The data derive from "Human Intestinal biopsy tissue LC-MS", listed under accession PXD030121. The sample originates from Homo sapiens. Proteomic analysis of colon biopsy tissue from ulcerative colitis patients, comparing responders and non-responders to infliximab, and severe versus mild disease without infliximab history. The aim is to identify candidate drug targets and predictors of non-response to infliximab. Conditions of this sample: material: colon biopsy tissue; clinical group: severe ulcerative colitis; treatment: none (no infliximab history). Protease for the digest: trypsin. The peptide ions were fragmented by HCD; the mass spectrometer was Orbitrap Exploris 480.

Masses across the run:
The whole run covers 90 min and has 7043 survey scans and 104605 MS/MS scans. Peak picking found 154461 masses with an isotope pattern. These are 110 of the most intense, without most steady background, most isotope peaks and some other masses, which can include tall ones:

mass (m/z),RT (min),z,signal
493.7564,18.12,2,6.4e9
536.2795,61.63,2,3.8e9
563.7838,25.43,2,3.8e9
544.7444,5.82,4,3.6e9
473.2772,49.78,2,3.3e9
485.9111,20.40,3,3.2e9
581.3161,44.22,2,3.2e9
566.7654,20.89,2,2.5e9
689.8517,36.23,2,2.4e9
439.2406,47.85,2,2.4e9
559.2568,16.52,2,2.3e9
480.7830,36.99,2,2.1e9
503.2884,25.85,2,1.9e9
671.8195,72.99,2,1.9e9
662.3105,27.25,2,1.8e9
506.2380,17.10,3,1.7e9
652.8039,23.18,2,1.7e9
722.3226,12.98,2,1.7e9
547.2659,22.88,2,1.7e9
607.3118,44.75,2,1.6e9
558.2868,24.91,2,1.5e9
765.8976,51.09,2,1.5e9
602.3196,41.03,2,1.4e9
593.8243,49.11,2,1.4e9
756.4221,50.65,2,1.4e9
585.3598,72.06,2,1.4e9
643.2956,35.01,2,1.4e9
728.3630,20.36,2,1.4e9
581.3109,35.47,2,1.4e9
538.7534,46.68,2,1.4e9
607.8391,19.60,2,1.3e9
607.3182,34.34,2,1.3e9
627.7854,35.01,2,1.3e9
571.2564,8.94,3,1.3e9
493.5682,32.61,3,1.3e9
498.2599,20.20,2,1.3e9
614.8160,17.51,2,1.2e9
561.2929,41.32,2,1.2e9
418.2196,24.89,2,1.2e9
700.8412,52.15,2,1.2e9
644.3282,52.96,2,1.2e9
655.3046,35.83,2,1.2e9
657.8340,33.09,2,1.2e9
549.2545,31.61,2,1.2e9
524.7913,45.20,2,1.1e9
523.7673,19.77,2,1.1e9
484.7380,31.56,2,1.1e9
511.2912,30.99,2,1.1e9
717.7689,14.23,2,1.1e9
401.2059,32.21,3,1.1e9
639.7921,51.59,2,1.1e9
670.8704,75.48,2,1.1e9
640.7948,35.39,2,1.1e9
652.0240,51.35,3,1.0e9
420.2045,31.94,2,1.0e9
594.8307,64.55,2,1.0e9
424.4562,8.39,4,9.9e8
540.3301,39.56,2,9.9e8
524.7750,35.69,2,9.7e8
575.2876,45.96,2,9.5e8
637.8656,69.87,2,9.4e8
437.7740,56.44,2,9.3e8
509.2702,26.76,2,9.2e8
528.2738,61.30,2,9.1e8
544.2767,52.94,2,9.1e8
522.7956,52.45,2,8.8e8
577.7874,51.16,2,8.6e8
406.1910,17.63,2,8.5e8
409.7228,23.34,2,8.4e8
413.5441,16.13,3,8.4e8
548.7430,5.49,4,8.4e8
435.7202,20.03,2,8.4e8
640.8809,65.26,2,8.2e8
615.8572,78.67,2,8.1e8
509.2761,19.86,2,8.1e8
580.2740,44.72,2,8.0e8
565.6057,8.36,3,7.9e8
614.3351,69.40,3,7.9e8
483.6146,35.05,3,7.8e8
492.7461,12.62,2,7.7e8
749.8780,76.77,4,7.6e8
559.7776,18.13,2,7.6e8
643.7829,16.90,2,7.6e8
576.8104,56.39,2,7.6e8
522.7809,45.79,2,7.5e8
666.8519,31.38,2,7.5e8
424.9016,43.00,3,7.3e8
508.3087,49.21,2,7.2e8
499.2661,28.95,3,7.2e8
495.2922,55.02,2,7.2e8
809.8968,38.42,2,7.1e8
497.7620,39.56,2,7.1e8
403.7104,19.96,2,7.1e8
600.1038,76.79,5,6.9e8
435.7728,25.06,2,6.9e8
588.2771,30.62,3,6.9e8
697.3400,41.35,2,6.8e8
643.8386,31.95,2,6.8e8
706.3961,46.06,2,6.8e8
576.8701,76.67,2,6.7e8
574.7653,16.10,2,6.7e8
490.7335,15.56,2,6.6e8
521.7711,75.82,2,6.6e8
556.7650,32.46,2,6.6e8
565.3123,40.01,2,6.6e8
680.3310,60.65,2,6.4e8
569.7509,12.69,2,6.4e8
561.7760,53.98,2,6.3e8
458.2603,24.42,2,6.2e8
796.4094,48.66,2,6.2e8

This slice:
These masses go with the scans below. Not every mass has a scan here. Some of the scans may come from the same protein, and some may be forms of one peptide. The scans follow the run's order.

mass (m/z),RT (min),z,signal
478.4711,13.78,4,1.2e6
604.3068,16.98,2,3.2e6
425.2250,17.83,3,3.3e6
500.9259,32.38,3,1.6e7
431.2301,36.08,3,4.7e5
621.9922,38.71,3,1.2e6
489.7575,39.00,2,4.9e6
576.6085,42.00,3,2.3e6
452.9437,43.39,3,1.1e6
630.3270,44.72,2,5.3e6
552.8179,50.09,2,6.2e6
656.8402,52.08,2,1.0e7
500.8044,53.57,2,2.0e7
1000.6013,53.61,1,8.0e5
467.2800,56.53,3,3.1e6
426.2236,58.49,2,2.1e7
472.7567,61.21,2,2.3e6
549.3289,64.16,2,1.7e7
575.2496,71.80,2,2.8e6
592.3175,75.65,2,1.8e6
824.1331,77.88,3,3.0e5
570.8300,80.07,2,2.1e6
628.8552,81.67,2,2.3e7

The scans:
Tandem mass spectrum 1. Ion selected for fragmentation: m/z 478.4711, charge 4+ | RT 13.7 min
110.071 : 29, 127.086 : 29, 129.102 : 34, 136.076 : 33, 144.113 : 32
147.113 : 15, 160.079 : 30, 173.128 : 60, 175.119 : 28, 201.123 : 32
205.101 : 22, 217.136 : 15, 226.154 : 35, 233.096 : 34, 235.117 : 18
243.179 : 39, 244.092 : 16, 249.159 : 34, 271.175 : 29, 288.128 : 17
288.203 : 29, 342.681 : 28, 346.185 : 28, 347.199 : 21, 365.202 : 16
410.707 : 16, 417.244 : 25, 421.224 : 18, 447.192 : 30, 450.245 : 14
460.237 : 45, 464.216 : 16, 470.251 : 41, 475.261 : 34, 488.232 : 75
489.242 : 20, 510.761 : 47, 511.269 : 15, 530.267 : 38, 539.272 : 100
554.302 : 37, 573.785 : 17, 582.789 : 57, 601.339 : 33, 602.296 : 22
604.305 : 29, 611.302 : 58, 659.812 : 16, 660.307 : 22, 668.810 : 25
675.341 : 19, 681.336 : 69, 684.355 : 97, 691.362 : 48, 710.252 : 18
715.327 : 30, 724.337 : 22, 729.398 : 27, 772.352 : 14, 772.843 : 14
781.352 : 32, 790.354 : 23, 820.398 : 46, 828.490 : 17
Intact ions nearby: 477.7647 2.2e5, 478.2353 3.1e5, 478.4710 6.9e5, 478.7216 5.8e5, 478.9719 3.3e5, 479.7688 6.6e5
Fragment assignments:
* 175.119 = y1 +R
* 288.203 = y2 +L
* 417.244 = y3 +E
* 554.302 = y4 +H
* 691.362 = y5 +H
* 346.185 = y5^2
* 820.398 = y6 +E
* 410.707 = y6^2
* 460.237 = y7^2 +V
* 510.761 = y8^2 +T
* 539.272 = y9^2 +G
* 582.789 = y10^2 +S
* 611.302 = y11^2 +G
* 668.810 = y12^2 +D
* 790.354 = y14^2 +DQ
* 233.096 = b2 +MT
* 447.192 = b4 +VD
* 271.175 = y2-17
* 530.267 = y9-18^2
* 573.785 = y10-18^2
* 602.296 = y11-18^2
* 659.812 = y12-18^2
* 660.307 = y12-17^2
* 724.337 = y13-17^2
* 781.352 = y14-18^2
* 205.101 = a2
* 173.128 = TV-28 internal
* 201.123 = TV internal
* 244.092 = DQ internal
* 110.071 = imm H
Peptide candidates: {"MTVDQDGSGTVEHHELR": "99%"}

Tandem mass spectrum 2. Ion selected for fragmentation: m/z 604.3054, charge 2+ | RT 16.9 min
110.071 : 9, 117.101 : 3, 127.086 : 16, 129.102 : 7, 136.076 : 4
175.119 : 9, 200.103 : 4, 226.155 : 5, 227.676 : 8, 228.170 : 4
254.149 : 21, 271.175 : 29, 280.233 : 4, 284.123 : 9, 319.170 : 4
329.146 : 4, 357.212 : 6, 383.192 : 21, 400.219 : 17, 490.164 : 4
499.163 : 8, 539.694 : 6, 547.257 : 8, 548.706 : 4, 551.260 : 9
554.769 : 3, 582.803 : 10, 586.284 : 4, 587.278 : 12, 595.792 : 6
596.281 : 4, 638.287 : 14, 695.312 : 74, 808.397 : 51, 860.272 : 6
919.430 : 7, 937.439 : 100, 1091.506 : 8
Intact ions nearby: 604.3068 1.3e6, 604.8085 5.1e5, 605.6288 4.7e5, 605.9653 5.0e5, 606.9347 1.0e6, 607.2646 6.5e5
Fragment assignments:
* 175.119 = y1 +R
* 319.170 = y3 +SG
* 551.260 = y5 +TM
* 638.287 = y6 +S
* 695.312 = y7 +G
* 808.397 = y8 +I
* 937.439 = y9 +E
* 554.769 = y10^2 +K(carb)
* 271.175 = b2 +VK(carb)
* 400.219 = b3 +E
* 919.430 = y9-18
* 1091.506 = y10-17
* 254.149 = b2-17
* 383.192 = b3-17
* 595.792 = prec-17^2
Peptide candidates: {"VK(carb)EIGSTMSGR": "90%"}

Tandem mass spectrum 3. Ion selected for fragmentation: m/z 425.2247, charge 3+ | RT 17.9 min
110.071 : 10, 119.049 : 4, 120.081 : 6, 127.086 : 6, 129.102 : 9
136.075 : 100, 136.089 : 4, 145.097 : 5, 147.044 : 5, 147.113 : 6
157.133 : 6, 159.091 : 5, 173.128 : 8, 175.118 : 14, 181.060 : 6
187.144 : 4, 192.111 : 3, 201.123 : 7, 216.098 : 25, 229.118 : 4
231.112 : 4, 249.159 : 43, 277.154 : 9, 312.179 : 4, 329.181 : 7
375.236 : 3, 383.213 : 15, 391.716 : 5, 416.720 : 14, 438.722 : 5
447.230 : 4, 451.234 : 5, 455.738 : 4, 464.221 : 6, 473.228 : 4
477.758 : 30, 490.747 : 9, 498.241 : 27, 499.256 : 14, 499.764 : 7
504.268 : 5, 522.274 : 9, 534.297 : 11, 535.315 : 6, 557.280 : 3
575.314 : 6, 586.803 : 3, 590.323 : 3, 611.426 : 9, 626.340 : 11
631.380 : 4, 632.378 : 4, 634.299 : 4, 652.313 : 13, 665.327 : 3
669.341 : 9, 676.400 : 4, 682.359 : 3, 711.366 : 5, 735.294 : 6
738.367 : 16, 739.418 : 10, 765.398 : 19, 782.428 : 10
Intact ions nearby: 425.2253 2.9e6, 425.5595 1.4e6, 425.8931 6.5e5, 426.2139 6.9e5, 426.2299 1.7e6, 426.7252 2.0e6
Fragment assignments:
* 175.118 = y1 +R
* 312.179 = y2 +H
* 383.213 = y3 +A
* 192.111 = y3^2
* 498.241 = y4 +D
* 669.341 = y5 +K(carb)
* 782.428 = y6 +L
* 391.716 = y6^2
* 499.256 = y8^2 +SQ
* 277.154 = b2 +YL
* 652.313 = y5-17
* 765.398 = y6-17
* 447.230 = y7-17^2
* 490.747 = y8-17^2
* 249.159 = a2
* 173.128 = LS-28 internal
* 201.123 = LS internal
* 216.098 = SQ internal
* 329.181 = LSQ internal
* 110.071 = imm H
* 136.075 = imm Y
Peptide candidates: {"YLSQLK(carb)DAHR": "90%"}

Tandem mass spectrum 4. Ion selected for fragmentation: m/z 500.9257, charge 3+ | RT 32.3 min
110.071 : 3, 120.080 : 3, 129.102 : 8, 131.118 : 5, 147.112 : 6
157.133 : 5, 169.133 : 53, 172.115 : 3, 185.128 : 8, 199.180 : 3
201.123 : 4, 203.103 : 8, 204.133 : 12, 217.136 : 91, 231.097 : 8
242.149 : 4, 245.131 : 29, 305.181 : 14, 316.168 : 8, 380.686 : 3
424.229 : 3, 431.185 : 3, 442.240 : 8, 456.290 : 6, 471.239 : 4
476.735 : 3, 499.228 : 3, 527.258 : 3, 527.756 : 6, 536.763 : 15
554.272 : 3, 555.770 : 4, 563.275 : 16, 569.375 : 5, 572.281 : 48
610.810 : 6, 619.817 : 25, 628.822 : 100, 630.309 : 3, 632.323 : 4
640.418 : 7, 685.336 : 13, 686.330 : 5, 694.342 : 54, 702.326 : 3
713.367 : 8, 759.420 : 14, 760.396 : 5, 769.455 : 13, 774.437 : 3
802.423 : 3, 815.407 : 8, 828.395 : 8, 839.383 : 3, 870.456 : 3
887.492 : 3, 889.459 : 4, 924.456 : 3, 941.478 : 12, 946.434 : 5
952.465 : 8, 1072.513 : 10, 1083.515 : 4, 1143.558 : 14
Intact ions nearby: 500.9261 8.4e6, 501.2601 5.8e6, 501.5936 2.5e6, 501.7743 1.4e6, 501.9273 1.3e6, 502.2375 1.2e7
Fragment assignments:
* 147.112 = y1 +K
* 204.133 = y2 +G
* 305.181 = y3 +T
* 442.240 = y4 +H
* 713.367 = y6 +RD
* 828.395 = y7 +D
* 941.478 = y8 +L
* 471.239 = y8^2
* 1072.513 = y9 +M
* 536.763 = y9^2
* 1143.558 = y10 +A
* 572.281 = y10^2
* 628.822 = y11^2 +I
* 694.342 = y12^2 +M
* 245.131 = b2 +IM
* 129.102 = y1-18
* 424.229 = y4-18
* 924.456 = y8-17
* 527.756 = y9-18^2
* 563.275 = y10-18^2
* 619.817 = y11-18^2
* 685.336 = y12-18^2
* 217.136 = a2
* 157.133 = IA-28 internal
* 185.128 = IA internal
* 316.168 = MIA internal
* 110.071 = imm H
Peptide candidates: {"IMIAMLDRDHTGK": "99%"}

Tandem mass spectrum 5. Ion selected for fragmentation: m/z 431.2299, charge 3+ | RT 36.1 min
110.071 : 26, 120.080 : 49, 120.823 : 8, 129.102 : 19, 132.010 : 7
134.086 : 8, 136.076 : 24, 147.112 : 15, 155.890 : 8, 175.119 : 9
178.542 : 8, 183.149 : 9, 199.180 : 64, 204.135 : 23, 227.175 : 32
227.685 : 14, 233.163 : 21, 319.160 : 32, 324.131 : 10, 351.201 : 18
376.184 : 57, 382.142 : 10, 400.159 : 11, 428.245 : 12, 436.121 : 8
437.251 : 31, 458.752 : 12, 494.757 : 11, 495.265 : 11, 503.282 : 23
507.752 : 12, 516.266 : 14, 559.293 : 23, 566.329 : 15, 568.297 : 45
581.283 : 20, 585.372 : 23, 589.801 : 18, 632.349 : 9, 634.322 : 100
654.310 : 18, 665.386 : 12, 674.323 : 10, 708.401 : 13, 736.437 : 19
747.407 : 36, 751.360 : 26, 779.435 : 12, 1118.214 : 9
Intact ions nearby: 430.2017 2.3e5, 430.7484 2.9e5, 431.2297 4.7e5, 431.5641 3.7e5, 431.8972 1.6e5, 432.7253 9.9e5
Fragment assignments:
* 147.112 = y1 +K
* 204.135 = y2 +G
* 351.201 = y3 +F
* 566.329 = y5 +SK
* 665.386 = y6 +V
* 736.437 = y7 +A
* 437.251 = y8^2 +H
* 494.757 = y9^2 +D
* 568.297 = y10^2 +F
* 428.245 = y8-18^2
* 559.293 = y10-18^2
* 129.102 = a1
* 324.131 = DHA internal
* 400.159 = FDH internal
* 110.071 = imm H
* 120.080 = imm F
Peptide candidates: {"(carb)-LFDHAVSKFGK": "20%", "LFDHAVSK(carb)FGK": "15%", "something unlisted": "65%"}

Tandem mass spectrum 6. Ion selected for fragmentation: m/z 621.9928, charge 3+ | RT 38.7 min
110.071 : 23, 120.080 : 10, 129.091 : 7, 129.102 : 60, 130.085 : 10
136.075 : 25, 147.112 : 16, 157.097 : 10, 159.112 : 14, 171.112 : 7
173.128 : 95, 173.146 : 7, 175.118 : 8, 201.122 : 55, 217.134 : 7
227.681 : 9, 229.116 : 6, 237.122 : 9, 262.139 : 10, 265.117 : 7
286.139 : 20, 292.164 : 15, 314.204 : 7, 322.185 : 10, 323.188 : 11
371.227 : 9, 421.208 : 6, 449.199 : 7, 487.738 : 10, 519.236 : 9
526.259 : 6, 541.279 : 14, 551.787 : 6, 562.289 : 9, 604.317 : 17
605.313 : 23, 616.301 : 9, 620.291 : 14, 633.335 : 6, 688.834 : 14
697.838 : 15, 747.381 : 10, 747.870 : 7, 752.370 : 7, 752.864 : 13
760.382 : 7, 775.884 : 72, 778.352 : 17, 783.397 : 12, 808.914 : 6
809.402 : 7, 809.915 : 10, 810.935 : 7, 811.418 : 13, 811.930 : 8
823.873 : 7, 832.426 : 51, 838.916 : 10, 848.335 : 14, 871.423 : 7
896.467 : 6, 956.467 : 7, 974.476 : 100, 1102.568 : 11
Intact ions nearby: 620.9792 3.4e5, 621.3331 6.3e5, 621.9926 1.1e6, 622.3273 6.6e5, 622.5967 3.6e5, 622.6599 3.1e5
Fragment assignments:
* 147.112 = y1 +K
* 262.139 = y2 +D
* 519.236 = y5 +GAE
* 620.291 = y6 +T
* 778.352 = y8 +SA
* 974.476 = y10 +PV
* 487.738 = y10^2
* 1102.568 = y11 +K
* 551.787 = y11^2
* 697.838 = y13^2 +EY
* 747.381 = y14^2 +V
* 775.884 = y15^2 +G
* 832.426 = y16^2 +I
* 201.122 = b2 +SL
* 314.204 = b3 +I
* 371.227 = b4 +G
* 129.102 = y1-18
* 130.085 = y1-17
* 956.467 = y10-18
* 688.834 = y13-18^2
* 173.128 = a2
* 157.097 = GV internal
* 171.112 = IG internal
* 229.116 = VE internal
* 286.139 = GVE internal
* 292.164 = YK internal
* 421.208 = EYK internal
* 449.199 = GVEY internal
* 136.075 = imm Y
Peptide candidates: {"SLIGVEYKPVSATGAEDK": "99%"}

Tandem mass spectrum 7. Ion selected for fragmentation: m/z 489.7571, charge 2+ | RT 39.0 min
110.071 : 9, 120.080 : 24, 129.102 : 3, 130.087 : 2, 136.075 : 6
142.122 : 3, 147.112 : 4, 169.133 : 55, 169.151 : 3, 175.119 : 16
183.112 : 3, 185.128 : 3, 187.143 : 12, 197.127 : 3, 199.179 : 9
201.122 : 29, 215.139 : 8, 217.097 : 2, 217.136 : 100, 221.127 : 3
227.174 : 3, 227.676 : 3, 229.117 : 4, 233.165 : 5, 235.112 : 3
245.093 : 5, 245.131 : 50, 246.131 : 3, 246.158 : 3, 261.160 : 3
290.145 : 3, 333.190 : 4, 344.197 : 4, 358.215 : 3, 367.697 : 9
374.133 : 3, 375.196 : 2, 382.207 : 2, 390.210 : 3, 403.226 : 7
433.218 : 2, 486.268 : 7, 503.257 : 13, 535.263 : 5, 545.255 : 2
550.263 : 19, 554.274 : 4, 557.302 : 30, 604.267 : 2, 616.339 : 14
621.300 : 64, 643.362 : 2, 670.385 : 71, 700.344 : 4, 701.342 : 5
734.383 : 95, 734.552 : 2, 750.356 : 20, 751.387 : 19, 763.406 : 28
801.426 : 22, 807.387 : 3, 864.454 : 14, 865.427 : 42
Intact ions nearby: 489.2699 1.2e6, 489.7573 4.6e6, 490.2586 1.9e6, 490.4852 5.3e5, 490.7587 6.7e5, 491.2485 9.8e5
Compared with scan 4, this peptide measures about 522.26 Da lighter. The peaks in common include scan 4's b2. Moved by the same mass, divided by the ion's charge: scan 4's y9 to 550.263 (y4 here), y10 to 621.300 (y5 here), y11^2 to 367.697 (y6^2 here), y12^2 to 433.218 (y7^2 here).
Fragment assignments:
* 175.119 = y1 +R
* 290.145 = y2 +D
* 403.226 = y3 +L
* 550.263 = y4 +M(ox)
* 621.300 = y5 +A
* 734.383 = y6 +I
* 367.697 = y6^2
* 865.427 = y7 +M
* 433.218 = y7^2
* 245.131 = b2 +IM
* 358.215 = b3 +I
* 486.268 = y4-64
* 557.302 = y5-64
* 604.267 = y5-17
* 670.385 = y6-64
* 801.426 = y7-64
* 217.136 = a2
* 185.128 = IA internal
* 201.122 = LD-28 internal
* 229.117 = LD internal
Peptide candidates: {"IMIAM(ox)LDR": "99%"}

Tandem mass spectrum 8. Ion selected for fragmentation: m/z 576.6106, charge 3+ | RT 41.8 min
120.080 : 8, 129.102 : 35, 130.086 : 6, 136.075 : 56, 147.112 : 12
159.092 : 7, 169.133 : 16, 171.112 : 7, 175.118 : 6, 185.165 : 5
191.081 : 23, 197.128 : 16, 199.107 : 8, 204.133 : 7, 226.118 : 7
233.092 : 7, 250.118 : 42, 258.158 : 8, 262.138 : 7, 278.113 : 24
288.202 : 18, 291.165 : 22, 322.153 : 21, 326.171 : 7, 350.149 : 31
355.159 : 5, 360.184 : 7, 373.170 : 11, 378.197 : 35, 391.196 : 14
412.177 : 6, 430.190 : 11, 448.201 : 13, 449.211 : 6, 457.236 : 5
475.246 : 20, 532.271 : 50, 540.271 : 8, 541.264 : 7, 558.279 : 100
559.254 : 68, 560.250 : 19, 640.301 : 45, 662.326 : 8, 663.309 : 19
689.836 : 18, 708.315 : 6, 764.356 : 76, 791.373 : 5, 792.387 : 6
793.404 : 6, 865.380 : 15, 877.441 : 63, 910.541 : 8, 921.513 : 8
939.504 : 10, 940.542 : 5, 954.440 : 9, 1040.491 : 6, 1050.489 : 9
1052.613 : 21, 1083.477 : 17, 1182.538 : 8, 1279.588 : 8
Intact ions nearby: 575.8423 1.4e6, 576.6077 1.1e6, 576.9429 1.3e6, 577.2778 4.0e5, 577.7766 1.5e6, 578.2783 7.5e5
Fragment assignments:
* 147.112 = y1 +K
* 662.326 = y5
* 791.373 = y6 +E
* 954.440 = y7 +Y
* 1083.477 = y8 +E
* 1182.538 = y9 +V
* 1279.588 = y10 +P
* 640.301 = y10^2
* 689.836 = y11^2 +V
* 350.149 = b2 +YW
* 449.211 = b3 +V
* 129.102 = y1-18
* 130.086 = y1-17
* 322.153 = a2
* 326.171 = PVE internal
* 136.075 = imm Y
* 159.092 = imm W
Peptide candidates: {"YWVPVEYEEEEKK": "99%"}

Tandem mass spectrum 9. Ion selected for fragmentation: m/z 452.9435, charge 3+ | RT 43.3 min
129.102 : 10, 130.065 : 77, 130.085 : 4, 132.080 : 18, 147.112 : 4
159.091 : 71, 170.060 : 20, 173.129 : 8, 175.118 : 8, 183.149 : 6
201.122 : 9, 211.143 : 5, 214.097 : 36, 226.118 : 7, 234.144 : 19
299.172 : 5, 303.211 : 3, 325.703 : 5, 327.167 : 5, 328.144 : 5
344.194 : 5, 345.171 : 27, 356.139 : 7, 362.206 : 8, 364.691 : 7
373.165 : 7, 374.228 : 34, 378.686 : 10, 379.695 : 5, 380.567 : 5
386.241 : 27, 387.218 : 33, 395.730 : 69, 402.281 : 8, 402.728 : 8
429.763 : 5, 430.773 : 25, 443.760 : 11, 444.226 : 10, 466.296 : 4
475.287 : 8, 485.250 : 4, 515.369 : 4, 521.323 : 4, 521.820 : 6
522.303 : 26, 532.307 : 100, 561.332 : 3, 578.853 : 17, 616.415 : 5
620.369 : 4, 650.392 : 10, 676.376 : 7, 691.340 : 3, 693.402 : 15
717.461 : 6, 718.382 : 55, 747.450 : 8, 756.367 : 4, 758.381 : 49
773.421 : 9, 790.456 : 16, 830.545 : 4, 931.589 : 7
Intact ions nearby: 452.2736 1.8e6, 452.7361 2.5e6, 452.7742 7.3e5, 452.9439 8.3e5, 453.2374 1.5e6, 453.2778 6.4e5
Fragment assignments:
* 175.118 = y1 +R
* 303.211 = y2 +K
* 402.281 = y3 +V
* 515.369 = y4 +I
* 616.415 = y5 +T
* 717.461 = y6 +T
* 830.545 = y7 +L
* 931.589 = y8 +T
* 466.296 = y8^2
* 578.853 = y10^2 +PQ
* 386.241 = y10^3
* 201.122 = b2 +LS
* 521.323 = y9-18^2
* 521.820 = y9-17^2
* 173.129 = a2
Peptide candidates: {"LSPQTLTTIVKR": "90%"}

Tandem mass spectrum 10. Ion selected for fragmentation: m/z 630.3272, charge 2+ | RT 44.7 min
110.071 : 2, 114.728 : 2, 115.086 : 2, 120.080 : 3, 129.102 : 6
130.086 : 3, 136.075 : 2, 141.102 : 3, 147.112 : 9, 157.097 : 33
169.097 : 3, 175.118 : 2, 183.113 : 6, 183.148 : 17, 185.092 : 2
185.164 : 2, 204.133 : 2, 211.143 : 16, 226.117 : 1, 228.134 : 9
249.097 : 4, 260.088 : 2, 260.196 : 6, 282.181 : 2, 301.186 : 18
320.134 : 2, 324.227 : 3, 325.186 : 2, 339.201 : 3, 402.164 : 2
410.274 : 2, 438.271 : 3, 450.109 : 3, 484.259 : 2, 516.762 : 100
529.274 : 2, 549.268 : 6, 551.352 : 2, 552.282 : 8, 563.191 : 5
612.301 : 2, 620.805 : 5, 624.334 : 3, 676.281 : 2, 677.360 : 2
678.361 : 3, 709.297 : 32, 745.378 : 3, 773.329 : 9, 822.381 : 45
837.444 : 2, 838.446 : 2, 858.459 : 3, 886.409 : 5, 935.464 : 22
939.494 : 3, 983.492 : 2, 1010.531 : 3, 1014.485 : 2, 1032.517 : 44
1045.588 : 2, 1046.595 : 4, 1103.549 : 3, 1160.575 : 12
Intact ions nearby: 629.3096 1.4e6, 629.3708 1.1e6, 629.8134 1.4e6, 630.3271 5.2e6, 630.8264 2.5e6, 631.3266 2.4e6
Fragment assignments:
* 147.112 = y1 +K
* 260.196 = y2 +I
* 549.268 = y4 +C(cam)E
* 709.297 = y5 +C(cam)
* 822.381 = y6 +I
* 935.464 = y7 +L
* 1032.517 = y8 +P
* 516.762 = y8^2
* 1103.549 = y9 +A
* 552.282 = y9^2
* 1160.575 = y10 +G
* 157.097 = b2 +VG
* 228.134 = b3 +A
* 325.186 = b4 +P
* 438.271 = b5 +L
* 551.352 = b6 +I
* 130.086 = y1-17
* 129.102 = a2
* 410.274 = a5
* 141.102 = AP-28 internal
* 169.097 = AP internal
* 183.148 = PL-28 internal
* 211.143 = PL internal
* 226.117 = GAP internal
* 282.181 = APL internal
* 324.227 = PLI internal
* 339.201 = GAPL internal
* 450.109 = C(cam)C(cam)E internal
* 484.259 = PLIC(cam) internal
* 563.191 = IC(cam)C(cam)E internal
* 773.329 = PLIC(cam)C(cam)E internal
Peptide candidates: {"VGAPLIC(cam)C(cam)EIK": "99%"}

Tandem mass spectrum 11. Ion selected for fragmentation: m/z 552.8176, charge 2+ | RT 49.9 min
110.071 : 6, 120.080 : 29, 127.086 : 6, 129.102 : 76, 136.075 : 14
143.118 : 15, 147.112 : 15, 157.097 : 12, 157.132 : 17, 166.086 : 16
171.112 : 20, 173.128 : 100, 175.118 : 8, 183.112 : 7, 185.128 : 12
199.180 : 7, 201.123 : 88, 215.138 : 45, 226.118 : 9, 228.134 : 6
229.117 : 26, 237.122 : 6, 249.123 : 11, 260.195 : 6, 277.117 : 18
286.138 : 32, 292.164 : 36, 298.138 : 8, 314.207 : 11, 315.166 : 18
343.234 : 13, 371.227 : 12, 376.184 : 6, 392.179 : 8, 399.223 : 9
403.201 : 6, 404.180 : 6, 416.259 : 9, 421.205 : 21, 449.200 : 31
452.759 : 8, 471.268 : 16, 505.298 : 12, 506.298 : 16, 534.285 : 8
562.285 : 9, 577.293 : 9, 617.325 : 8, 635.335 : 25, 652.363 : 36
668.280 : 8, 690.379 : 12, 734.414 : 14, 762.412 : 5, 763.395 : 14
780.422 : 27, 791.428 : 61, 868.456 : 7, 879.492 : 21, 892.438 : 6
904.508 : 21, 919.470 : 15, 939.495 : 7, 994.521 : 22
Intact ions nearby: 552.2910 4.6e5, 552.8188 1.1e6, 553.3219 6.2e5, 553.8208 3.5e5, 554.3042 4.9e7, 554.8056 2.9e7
Compared with scan 6, the neutral mass is about 759.34 Da lighter. Shared peaks include scan 6's b2, b3 and b4. Moved by the same mass, divided by the ion's charge: that scan's y10 to 215.138 (y2 here), y11 to 343.234 (y3 here), y16^2 to 452.759 (y8^2 here).
Fragment assignments:
* 215.138 = y2 +PV
* 343.234 = y3 +K
* 506.298 = y4 +Y
* 635.335 = y5 +E
* 734.414 = y6 +V
* 791.428 = y7 +G
* 904.508 = y8 +I
* 452.759 = y8^2
* 201.123 = b2 +SL
* 314.207 = b3 +I
* 371.227 = b4 +G
* 617.325 = y5-18
* 183.112 = b2-18
* 173.128 = a2
* 286.138 = GVE internal
* 392.179 = VEY internal
* 399.223 = IGVE internal
* 421.205 = EYK internal
* 449.200 = GVEY internal
* 136.075 = imm Y
Peptide candidates: {"SLIGVEYKPV": "99%"}

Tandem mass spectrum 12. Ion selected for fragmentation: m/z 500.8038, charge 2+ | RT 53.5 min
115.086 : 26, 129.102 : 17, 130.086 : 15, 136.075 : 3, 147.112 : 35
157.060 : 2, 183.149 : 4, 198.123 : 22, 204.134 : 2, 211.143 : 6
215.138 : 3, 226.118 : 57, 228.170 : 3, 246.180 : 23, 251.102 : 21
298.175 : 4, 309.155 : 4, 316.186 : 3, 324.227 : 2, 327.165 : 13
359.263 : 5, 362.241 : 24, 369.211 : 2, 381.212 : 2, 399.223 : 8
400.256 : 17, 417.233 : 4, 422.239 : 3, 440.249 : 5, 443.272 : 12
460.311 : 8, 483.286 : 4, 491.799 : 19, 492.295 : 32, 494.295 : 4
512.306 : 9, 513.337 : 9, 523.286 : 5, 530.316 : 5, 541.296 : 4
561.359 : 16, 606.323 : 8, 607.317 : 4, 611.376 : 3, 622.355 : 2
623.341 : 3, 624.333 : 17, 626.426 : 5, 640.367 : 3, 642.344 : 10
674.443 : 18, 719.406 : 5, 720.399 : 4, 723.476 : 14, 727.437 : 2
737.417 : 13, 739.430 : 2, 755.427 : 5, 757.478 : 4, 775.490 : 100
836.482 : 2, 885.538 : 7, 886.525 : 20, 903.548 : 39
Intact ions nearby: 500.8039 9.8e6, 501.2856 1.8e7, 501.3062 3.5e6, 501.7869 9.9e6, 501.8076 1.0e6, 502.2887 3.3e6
Fragment assignments:
* 147.112 = y1 +K
* 246.180 = y2 +V
* 359.263 = y3 +I
* 460.311 = y4 +T
* 561.359 = y5 +T
* 674.443 = y6 +L
* 775.490 = y7 +T
* 903.548 = y8 +Q
* 226.118 = b2 +PQ
* 327.165 = b3 +T
* 440.249 = b4 +L
* 541.296 = b5 +T
* 642.344 = b6 +T
* 755.427 = b7 +I
* 129.102 = y1-18
* 130.086 = y1-17
* 228.170 = y2-18
* 757.478 = y7-18
* 885.538 = y8-18
* 886.525 = y8-17
* 443.272 = y8-18^2
* 309.155 = b3-18
* 422.239 = b4-18
* 523.286 = b5-18
* 624.333 = b6-18
* 737.417 = b7-18
* 836.482 = b8-18
* 198.123 = a2
* 727.437 = a7
* 491.799 = prec-18^2
* 492.295 = prec-17^2
* 215.138 = TL internal
* 298.175 = TLT-18 internal
* 316.186 = TLT internal
* 417.233 = TLTT internal
Peptide candidates: {"PQTLTTIVK": "99%"}

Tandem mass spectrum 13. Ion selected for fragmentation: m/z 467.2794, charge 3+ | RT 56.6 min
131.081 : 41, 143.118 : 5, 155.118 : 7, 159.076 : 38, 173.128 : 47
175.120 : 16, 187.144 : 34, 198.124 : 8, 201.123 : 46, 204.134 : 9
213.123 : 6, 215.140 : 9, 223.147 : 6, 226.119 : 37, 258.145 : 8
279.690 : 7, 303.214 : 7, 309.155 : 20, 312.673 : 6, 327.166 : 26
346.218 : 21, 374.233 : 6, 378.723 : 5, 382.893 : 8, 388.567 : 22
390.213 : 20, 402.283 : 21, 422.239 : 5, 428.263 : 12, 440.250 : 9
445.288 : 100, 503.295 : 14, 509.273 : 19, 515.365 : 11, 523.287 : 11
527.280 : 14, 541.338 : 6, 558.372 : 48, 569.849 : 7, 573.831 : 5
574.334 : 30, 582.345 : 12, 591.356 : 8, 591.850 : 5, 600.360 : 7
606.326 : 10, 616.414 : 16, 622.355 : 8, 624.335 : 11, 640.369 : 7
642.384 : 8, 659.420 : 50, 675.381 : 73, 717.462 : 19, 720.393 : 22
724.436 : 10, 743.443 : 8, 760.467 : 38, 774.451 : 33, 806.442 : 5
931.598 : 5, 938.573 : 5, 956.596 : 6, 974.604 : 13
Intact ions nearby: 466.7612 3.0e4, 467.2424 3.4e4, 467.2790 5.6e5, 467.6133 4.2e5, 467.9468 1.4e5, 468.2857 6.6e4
Compared with scan 9, the neutral mass is about 43.01 Da heavier. Shared peaks include scan 9's b2 and y1. Shifted by that mass: that scan's y2 to 346.218, y3 to 445.288, y4 to 558.372, y5 to 659.420, y6 to 760.467.
Fragment assignments:
* 175.120 = y1 +R
* 346.218 = y2 +K(carb)
* 445.288 = y3 +V
* 223.147 = y3^2
* 558.372 = y4 +I
* 279.690 = y4^2
* 659.420 = y5 +T
* 760.467 = y6 +T
* 974.604 = y8 +TL
* 600.360 = y10^2 +PQ
* 201.123 = b2 +LS
* 527.280 = b5 +PQT
* 640.369 = b6 +L
* 428.263 = y3-17
* 541.338 = y4-17
* 642.384 = y5-17
* 743.443 = y6-17
* 956.596 = y8-18
* 591.356 = y10-18^2
* 591.850 = y10-17^2
* 509.273 = b5-18
* 622.355 = b6-18
* 173.128 = a2
* 187.144 = TL-28 internal
* 198.124 = PQ-28 internal
* 215.140 = TL internal
* 226.119 = PQ internal
* 309.155 = PQT-18 internal
* 327.166 = PQT internal
* 440.250 = PQTL internal
Peptide candidates: {"LSPQTLTTIVK(carb)R": "90%"}

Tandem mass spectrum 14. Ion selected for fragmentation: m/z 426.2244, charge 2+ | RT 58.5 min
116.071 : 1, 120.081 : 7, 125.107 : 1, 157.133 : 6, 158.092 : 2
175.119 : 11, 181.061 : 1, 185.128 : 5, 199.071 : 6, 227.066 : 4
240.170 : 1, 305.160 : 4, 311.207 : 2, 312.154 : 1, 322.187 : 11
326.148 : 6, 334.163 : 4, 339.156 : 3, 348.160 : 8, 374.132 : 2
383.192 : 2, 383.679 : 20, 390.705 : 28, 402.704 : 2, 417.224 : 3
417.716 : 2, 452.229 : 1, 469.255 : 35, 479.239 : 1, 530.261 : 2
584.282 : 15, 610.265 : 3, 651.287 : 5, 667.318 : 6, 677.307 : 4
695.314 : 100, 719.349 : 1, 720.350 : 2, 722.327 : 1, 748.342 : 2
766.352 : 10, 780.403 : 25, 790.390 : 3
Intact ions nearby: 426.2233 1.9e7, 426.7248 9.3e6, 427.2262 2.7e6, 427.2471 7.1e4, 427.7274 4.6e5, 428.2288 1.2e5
Fragment assignments:
* 175.119 = y1 +R
* 322.187 = y2 +F
* 469.255 = y3 +F
* 584.282 = y4 +D
* 667.318 = y5 +T(-h2o)
* 334.163 = y5^2
* 780.403 = y6 +L
* 390.705 = y6^2
* 185.128 = b2 +AL
* 383.192 = b4 +T(-h2o)D
* 530.261 = b5 +F
* 158.092 = y1-17
* 305.160 = y2-17
* 452.229 = y3-17
* 157.133 = a2
* 240.170 = a3
* 181.061 = T(-h2o)D-18 internal
* 199.071 = T(-h2o)D internal
* 312.154 = LT(-h2o)D internal
* 120.081 = imm F
Peptide candidates: {"ALT(-h2o)DFFR": "90%"}

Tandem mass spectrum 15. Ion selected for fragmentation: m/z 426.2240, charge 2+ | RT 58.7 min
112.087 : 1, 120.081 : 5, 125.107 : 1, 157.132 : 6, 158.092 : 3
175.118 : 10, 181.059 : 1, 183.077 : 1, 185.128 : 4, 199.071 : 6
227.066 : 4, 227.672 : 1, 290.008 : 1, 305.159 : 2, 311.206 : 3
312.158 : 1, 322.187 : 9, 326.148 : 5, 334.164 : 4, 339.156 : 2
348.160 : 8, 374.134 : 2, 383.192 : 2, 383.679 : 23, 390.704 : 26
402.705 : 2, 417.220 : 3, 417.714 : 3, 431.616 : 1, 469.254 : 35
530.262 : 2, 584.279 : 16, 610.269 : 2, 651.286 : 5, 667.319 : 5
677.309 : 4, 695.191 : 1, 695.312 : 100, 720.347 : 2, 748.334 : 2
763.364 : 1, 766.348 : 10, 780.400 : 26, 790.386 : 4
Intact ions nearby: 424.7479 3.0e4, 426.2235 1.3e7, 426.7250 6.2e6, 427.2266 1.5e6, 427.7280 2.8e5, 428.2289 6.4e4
The same precursor as scan 14 and at about the same time. The peaks in common include that scan's y1, y2, y3, y4, y5, y5^2, y6 and y6^2.
Fragment assignments:
* 175.118 = y1 +R
* 322.187 = y2 +F
* 469.254 = y3 +F
* 584.279 = y4 +D
* 667.319 = y5 +T(-h2o)
* 334.164 = y5^2
* 780.400 = y6 +L
* 390.704 = y6^2
* 185.128 = b2 +AL
* 383.192 = b4 +T(-h2o)D
* 530.262 = b5 +F
* 158.092 = y1-17
* 305.159 = y2-17
* 157.132 = a2
* 417.220 = prec-18^2
* 417.714 = prec-17^2
* 181.059 = T(-h2o)D-18 internal
* 199.071 = T(-h2o)D internal
* 112.087 = imm R-17
* 120.081 = imm F
Peptide candidates: {"ALT(-h2o)DFFR": "90%"}

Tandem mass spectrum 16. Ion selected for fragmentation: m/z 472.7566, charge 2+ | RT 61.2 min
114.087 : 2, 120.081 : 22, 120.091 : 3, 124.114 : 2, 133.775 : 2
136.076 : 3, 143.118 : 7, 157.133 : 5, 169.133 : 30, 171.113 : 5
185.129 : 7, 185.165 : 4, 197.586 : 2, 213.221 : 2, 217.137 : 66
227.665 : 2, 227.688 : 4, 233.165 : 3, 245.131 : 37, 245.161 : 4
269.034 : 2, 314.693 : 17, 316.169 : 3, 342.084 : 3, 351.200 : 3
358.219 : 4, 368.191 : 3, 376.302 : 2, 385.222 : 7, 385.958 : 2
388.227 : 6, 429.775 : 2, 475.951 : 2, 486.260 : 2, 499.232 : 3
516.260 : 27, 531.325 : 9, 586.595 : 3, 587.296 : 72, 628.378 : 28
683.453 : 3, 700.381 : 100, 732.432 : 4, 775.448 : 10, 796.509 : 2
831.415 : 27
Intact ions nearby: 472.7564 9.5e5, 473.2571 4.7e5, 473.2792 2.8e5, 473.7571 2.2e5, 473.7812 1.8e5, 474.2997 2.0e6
Compared with scan 7, this peptide measures about 34.00 Da lighter. Shared peaks include scan 7's b2 and b3. Moved by the same mass: scan 7's y4 to 516.260, y5 to 587.296, y6 to 700.381, y7 to 831.415.
Fragment assignments:
* 385.222 = y3 +LD(-h2o)R
* 516.260 = y4 +M
* 587.296 = y5 +A
* 700.381 = y6 +I
* 831.415 = y7 +M
* 245.131 = b2 +IM
* 358.219 = b3 +I
* 368.191 = y3-17
* 499.232 = y4-17
* 217.137 = a2
* 157.133 = IA-28 internal
* 185.129 = IA internal
* 316.169 = MIA internal
Peptide candidates: {"IMIAMLD(-h2o)R": "85%", "something unlisted": "15%"}

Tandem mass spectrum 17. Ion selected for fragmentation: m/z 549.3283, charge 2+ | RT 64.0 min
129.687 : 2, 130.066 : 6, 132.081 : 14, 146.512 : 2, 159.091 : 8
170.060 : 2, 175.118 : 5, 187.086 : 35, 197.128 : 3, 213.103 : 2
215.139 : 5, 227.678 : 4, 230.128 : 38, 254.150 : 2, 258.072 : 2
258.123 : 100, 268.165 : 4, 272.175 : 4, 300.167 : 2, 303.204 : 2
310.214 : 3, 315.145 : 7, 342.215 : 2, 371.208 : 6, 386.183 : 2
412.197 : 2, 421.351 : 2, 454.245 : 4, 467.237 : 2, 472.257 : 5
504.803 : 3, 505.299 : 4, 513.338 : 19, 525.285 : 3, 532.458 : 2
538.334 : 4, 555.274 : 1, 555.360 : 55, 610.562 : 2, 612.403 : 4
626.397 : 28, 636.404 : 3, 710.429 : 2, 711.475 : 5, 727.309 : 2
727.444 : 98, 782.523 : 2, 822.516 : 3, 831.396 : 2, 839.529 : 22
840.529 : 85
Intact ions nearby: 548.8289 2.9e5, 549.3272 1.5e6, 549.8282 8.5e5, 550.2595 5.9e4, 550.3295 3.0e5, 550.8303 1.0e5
Fragment assignments:
* 175.118 = y1 +R
* 555.360 = y5
* 626.397 = y6 +A
* 727.444 = y7 +T
* 840.529 = y8 +I
* 258.123 = b2 +AW
* 371.208 = b3 +I
* 472.257 = b4 +T
* 342.215 = y3-17
* 538.334 = y5-17
* 822.516 = y8-18
* 504.803 = y9-18^2
* 505.299 = y9-17^2
* 454.245 = b4-18
* 525.285 = b5-18
* 230.128 = a2
* 197.128 = PV internal
* 215.139 = IT internal
* 268.165 = APV internal
* 272.175 = WI-28 internal
* 300.167 = WI internal
* 159.091 = imm W
Peptide candidates: {"AWITAPVALR": "99%"}
Probable second peptide in the scan: AWGAVVPLVGK [z=2] - y3 303.204, b3 315.145, b4 386.183, y5 513.338, y6 612.403, y7 711.475, y9 839.529

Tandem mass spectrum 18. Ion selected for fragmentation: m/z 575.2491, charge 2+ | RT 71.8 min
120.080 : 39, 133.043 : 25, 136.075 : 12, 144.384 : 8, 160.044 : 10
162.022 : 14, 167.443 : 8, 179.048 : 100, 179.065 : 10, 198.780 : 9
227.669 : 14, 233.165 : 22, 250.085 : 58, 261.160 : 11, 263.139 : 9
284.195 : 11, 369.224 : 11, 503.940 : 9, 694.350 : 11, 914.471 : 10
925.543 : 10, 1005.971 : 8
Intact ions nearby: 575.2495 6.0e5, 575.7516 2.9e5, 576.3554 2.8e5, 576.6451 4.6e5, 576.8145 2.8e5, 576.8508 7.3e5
Fragment assignments:
* 179.048 = y1 +C(cam)
* 250.085 = y2 +A
* 261.160 = b2 +IF
* 233.165 = a2
* 263.139 = YV internal
* 120.080 = imm F
* 133.043 = imm C(cam)
* 136.075 = imm Y
Peptide candidates: {"IFFDDYVAC(cam)": "70%", "something unlisted": "30%"}

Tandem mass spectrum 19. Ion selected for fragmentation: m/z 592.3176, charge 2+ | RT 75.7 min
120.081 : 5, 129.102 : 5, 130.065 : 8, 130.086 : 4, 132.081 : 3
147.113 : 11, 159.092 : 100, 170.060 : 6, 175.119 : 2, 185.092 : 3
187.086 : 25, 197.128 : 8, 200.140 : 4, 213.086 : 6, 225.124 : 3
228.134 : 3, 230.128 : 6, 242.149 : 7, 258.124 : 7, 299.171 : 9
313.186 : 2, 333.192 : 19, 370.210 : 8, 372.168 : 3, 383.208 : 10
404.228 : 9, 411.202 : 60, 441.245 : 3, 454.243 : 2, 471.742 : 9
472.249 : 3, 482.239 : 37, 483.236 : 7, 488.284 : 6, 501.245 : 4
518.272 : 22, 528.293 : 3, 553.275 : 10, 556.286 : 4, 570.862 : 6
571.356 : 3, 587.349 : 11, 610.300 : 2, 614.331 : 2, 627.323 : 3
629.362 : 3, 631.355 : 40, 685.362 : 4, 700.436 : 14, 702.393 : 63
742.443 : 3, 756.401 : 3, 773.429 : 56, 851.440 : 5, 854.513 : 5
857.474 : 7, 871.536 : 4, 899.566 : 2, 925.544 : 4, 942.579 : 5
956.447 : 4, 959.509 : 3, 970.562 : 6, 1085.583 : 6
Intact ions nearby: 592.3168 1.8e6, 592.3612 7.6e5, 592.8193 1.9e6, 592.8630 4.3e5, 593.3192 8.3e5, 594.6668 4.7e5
Fragment assignments:
* 147.113 = y1 +K
* 333.192 = y2 +W
* 404.228 = y3 +A
* 518.272 = y4 +N
* 631.355 = y5 +L
* 702.393 = y6 +A
* 773.429 = y7 +A
* 959.509 = y8 +W
* 225.124 = b2 +(pyro)-EL
* 411.202 = b3 +W
* 482.239 = b4 +A
* 553.275 = b5 +A
* 851.440 = b8 +LNA
* 129.102 = y1-18
* 130.086 = y1-17
* 501.245 = y4-17
* 614.331 = y5-17
* 685.362 = y6-17
* 756.401 = y7-17
* 471.742 = y8-17^2
* 197.128 = a2
* 383.208 = a3
* 454.243 = a4
* 200.140 = LN-28 internal
* 228.134 = LN internal
* 230.128 = WA-28 internal
* 258.124 = WA internal
* 299.171 = ALN internal
* 370.210 = AALN internal
* 372.168 = NAW internal
* 159.092 = imm W
Peptide candidates: {"(pyro)-ELWAALNAWK": "75%", "something unlisted": "25%"}

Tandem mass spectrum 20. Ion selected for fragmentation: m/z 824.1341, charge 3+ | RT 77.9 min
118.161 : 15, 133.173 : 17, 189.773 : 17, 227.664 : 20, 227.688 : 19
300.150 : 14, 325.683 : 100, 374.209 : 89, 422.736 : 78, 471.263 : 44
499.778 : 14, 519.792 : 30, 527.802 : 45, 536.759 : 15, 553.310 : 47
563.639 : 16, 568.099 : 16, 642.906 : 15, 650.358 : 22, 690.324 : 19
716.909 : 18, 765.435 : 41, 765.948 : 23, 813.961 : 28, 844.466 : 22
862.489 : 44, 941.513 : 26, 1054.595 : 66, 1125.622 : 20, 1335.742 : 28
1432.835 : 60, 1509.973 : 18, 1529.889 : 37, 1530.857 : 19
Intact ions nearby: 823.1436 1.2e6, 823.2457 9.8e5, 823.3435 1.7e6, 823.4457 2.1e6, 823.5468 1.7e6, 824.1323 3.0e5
Fragment assignments:
* 1054.595 = y9
* 527.802 = y9^2
* 1125.622 = y10 +A
* 1432.835 = y13 +PPL
* 716.909 = y13^2
* 1529.889 = y14 +P
* 765.435 = y14^2
* 813.961 = y15^2 +P
* 553.310 = b7
* 650.358 = b8 +P
* 325.683 = b8^2
* 374.209 = b9^2 +P
* 844.466 = b10 +P
* 422.736 = b10^2
* 941.513 = b11 +P
* 471.263 = b11^2
* 519.792 = b12^2 +P
* 862.489 = b19^2
Peptide candidates: {"KGGAPAAPPPPPPPLAPPLIMENLK": "90%"}

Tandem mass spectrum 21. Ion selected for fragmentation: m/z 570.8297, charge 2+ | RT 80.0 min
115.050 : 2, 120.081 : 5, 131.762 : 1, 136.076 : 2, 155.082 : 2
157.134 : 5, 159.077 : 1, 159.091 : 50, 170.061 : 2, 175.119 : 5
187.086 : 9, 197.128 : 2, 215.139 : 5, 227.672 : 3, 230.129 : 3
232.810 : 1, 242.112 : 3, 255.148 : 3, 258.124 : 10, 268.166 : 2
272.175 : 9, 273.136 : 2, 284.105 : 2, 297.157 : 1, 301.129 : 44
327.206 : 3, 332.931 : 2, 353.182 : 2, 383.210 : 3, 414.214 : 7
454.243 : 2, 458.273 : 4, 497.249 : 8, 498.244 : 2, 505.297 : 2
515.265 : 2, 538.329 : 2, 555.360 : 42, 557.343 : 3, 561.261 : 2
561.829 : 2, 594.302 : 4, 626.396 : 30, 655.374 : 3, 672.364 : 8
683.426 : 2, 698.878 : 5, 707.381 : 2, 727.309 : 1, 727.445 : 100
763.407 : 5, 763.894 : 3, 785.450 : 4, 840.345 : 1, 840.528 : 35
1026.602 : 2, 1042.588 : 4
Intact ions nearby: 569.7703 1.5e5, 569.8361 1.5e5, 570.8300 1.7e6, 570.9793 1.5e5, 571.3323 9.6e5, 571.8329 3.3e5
Compared with scan 17, the neutral mass is about 43.00 Da heavier. The peaks in common include scan 17's y1, y5, y6, y7 and y8. Moved by the same mass: that scan's b2 to 301.129, b3 to 414.214, b4 to 515.265.
Fragment assignments:
* 175.119 = y1 +R
* 555.360 = y5
* 626.396 = y6 +A
* 727.445 = y7 +T
* 840.528 = y8 +I
* 1026.602 = y9 +W
* 115.050 = b1 +(carb)-A
* 301.129 = b2 +W
* 414.214 = b3 +I
* 515.265 = b4 +T
* 538.329 = y5-17
* 505.297 = y9-17^2
* 497.249 = b4-18
* 273.136 = a2
* 561.829 = prec-18^2
* 197.128 = PV internal
* 215.139 = IT internal
* 268.166 = APV internal
* 159.091 = imm W
Peptide candidates: {"(carb)-AWITAPVALR": "85%", "something unlisted": "15%"}

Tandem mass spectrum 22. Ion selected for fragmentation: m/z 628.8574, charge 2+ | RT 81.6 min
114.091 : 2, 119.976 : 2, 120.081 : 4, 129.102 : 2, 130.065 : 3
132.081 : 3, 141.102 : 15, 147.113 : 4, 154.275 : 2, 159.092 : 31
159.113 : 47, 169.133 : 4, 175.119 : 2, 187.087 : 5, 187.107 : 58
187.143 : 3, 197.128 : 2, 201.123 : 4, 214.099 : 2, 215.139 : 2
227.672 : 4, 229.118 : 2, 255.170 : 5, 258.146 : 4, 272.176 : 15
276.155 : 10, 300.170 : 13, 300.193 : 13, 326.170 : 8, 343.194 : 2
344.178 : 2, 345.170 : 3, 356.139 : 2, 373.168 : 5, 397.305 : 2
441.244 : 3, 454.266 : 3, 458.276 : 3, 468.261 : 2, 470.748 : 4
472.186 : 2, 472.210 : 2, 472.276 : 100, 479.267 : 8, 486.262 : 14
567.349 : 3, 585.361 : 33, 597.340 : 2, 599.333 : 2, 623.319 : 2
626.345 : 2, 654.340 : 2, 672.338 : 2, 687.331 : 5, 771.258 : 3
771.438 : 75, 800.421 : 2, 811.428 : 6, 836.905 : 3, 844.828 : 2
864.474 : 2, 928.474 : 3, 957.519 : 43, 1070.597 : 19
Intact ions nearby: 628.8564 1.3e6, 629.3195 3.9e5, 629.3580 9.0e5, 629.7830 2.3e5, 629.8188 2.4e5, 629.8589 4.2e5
Fragment assignments:
* 147.113 = y1 +K
* 276.155 = y2 +E
* 472.276 = y4 +PV
* 585.361 = y5 +L
* 771.438 = y6 +W
* 957.519 = y7 +W
* 479.267 = y7^2
* 1070.597 = y8 +L
* 187.107 = b2 +SV
* 300.193 = b3 +L
* 129.102 = y1-18
* 258.146 = y2-18
* 454.266 = y4-18
* 567.349 = y5-18
* 470.748 = y7-17^2
* 468.261 = b4-18
* 654.340 = b5-18
* 864.474 = b7-18
* 159.113 = a2
* 169.133 = PV-28 internal
* 197.128 = PV internal
* 201.123 = VE-28 internal
* 229.118 = VE internal
* 272.176 = LW-28 internal
* 300.170 = LW internal
* 326.170 = PVE internal
* 345.170 = WW-28 internal
* 373.168 = WW internal
* 599.333 = LWWL internal
* 159.092 = imm W
Peptide candidates: {"SVLWWLPVEK": "99%"}

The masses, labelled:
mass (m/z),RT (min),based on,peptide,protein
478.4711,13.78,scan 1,MTVDQDGSGTVEHHELR,GCA
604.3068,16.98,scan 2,VK(carb)EIGSTMSGR,SAP18
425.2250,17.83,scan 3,YLSQLK(carb)DAHR,COPE
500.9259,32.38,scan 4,IMIAMLDRDHTGK,GCA
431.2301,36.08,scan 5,(carb)-LFDHAVSKFGK (only a guess),"ACSL4, if the peptide is right"
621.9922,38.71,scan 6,SLIGVEYKPVSATGAEDK,EPRS1
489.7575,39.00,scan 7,IMIAM(ox)LDR,GCA
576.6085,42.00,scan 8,YWVPVEYEEEEKK,FLII
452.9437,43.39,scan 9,LSPQTLTTIVKR,GCA
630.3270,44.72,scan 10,VGAPLIC(cam)C(cam)EIK,ACSL4
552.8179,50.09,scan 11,SLIGVEYKPV,EPRS1
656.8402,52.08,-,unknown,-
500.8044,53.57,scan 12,PQTLTTIVK,GCA
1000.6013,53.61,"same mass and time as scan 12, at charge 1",PQTLTTIVK,GCA
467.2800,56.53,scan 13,LSPQTLTTIVK(carb)R,GCA
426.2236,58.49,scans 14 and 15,ALT(-h2o)DFFR,GCA
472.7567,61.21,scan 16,IMIAMLD(-h2o)R,GCA
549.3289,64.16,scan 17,AWITAPVALR,DSG2
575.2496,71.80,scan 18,IFFDDYVAC(cam) (uncertain),"GCA, if the peptide is right"
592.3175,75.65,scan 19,(pyro)-ELWAALNAWK (uncertain),"GCA, if the peptide is right"
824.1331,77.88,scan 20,KGGAPAAPPPPPPPLAPPLIMENLK,LMOD1
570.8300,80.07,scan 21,(carb)-AWITAPVALR,DSG2
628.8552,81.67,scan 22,SVLWWLPVEK,SUMF2

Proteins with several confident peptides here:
- Scans 1, 4, 7, 9, 12, 13, 14, 15 and 16: 6 peptides of Grancalcin (GCA, P28676). These scans cover residues 96-108, 129-145, 155-166 and 187-193 of its 217 residues. Scans 18 and 19 may belong here too.
- Scans 6 and 11: 2 peptides of Bifunctional glutamate/proline--tRNA ligase (EPRS1, P07814). These scans cover residues 944-961 of its 1512 residues.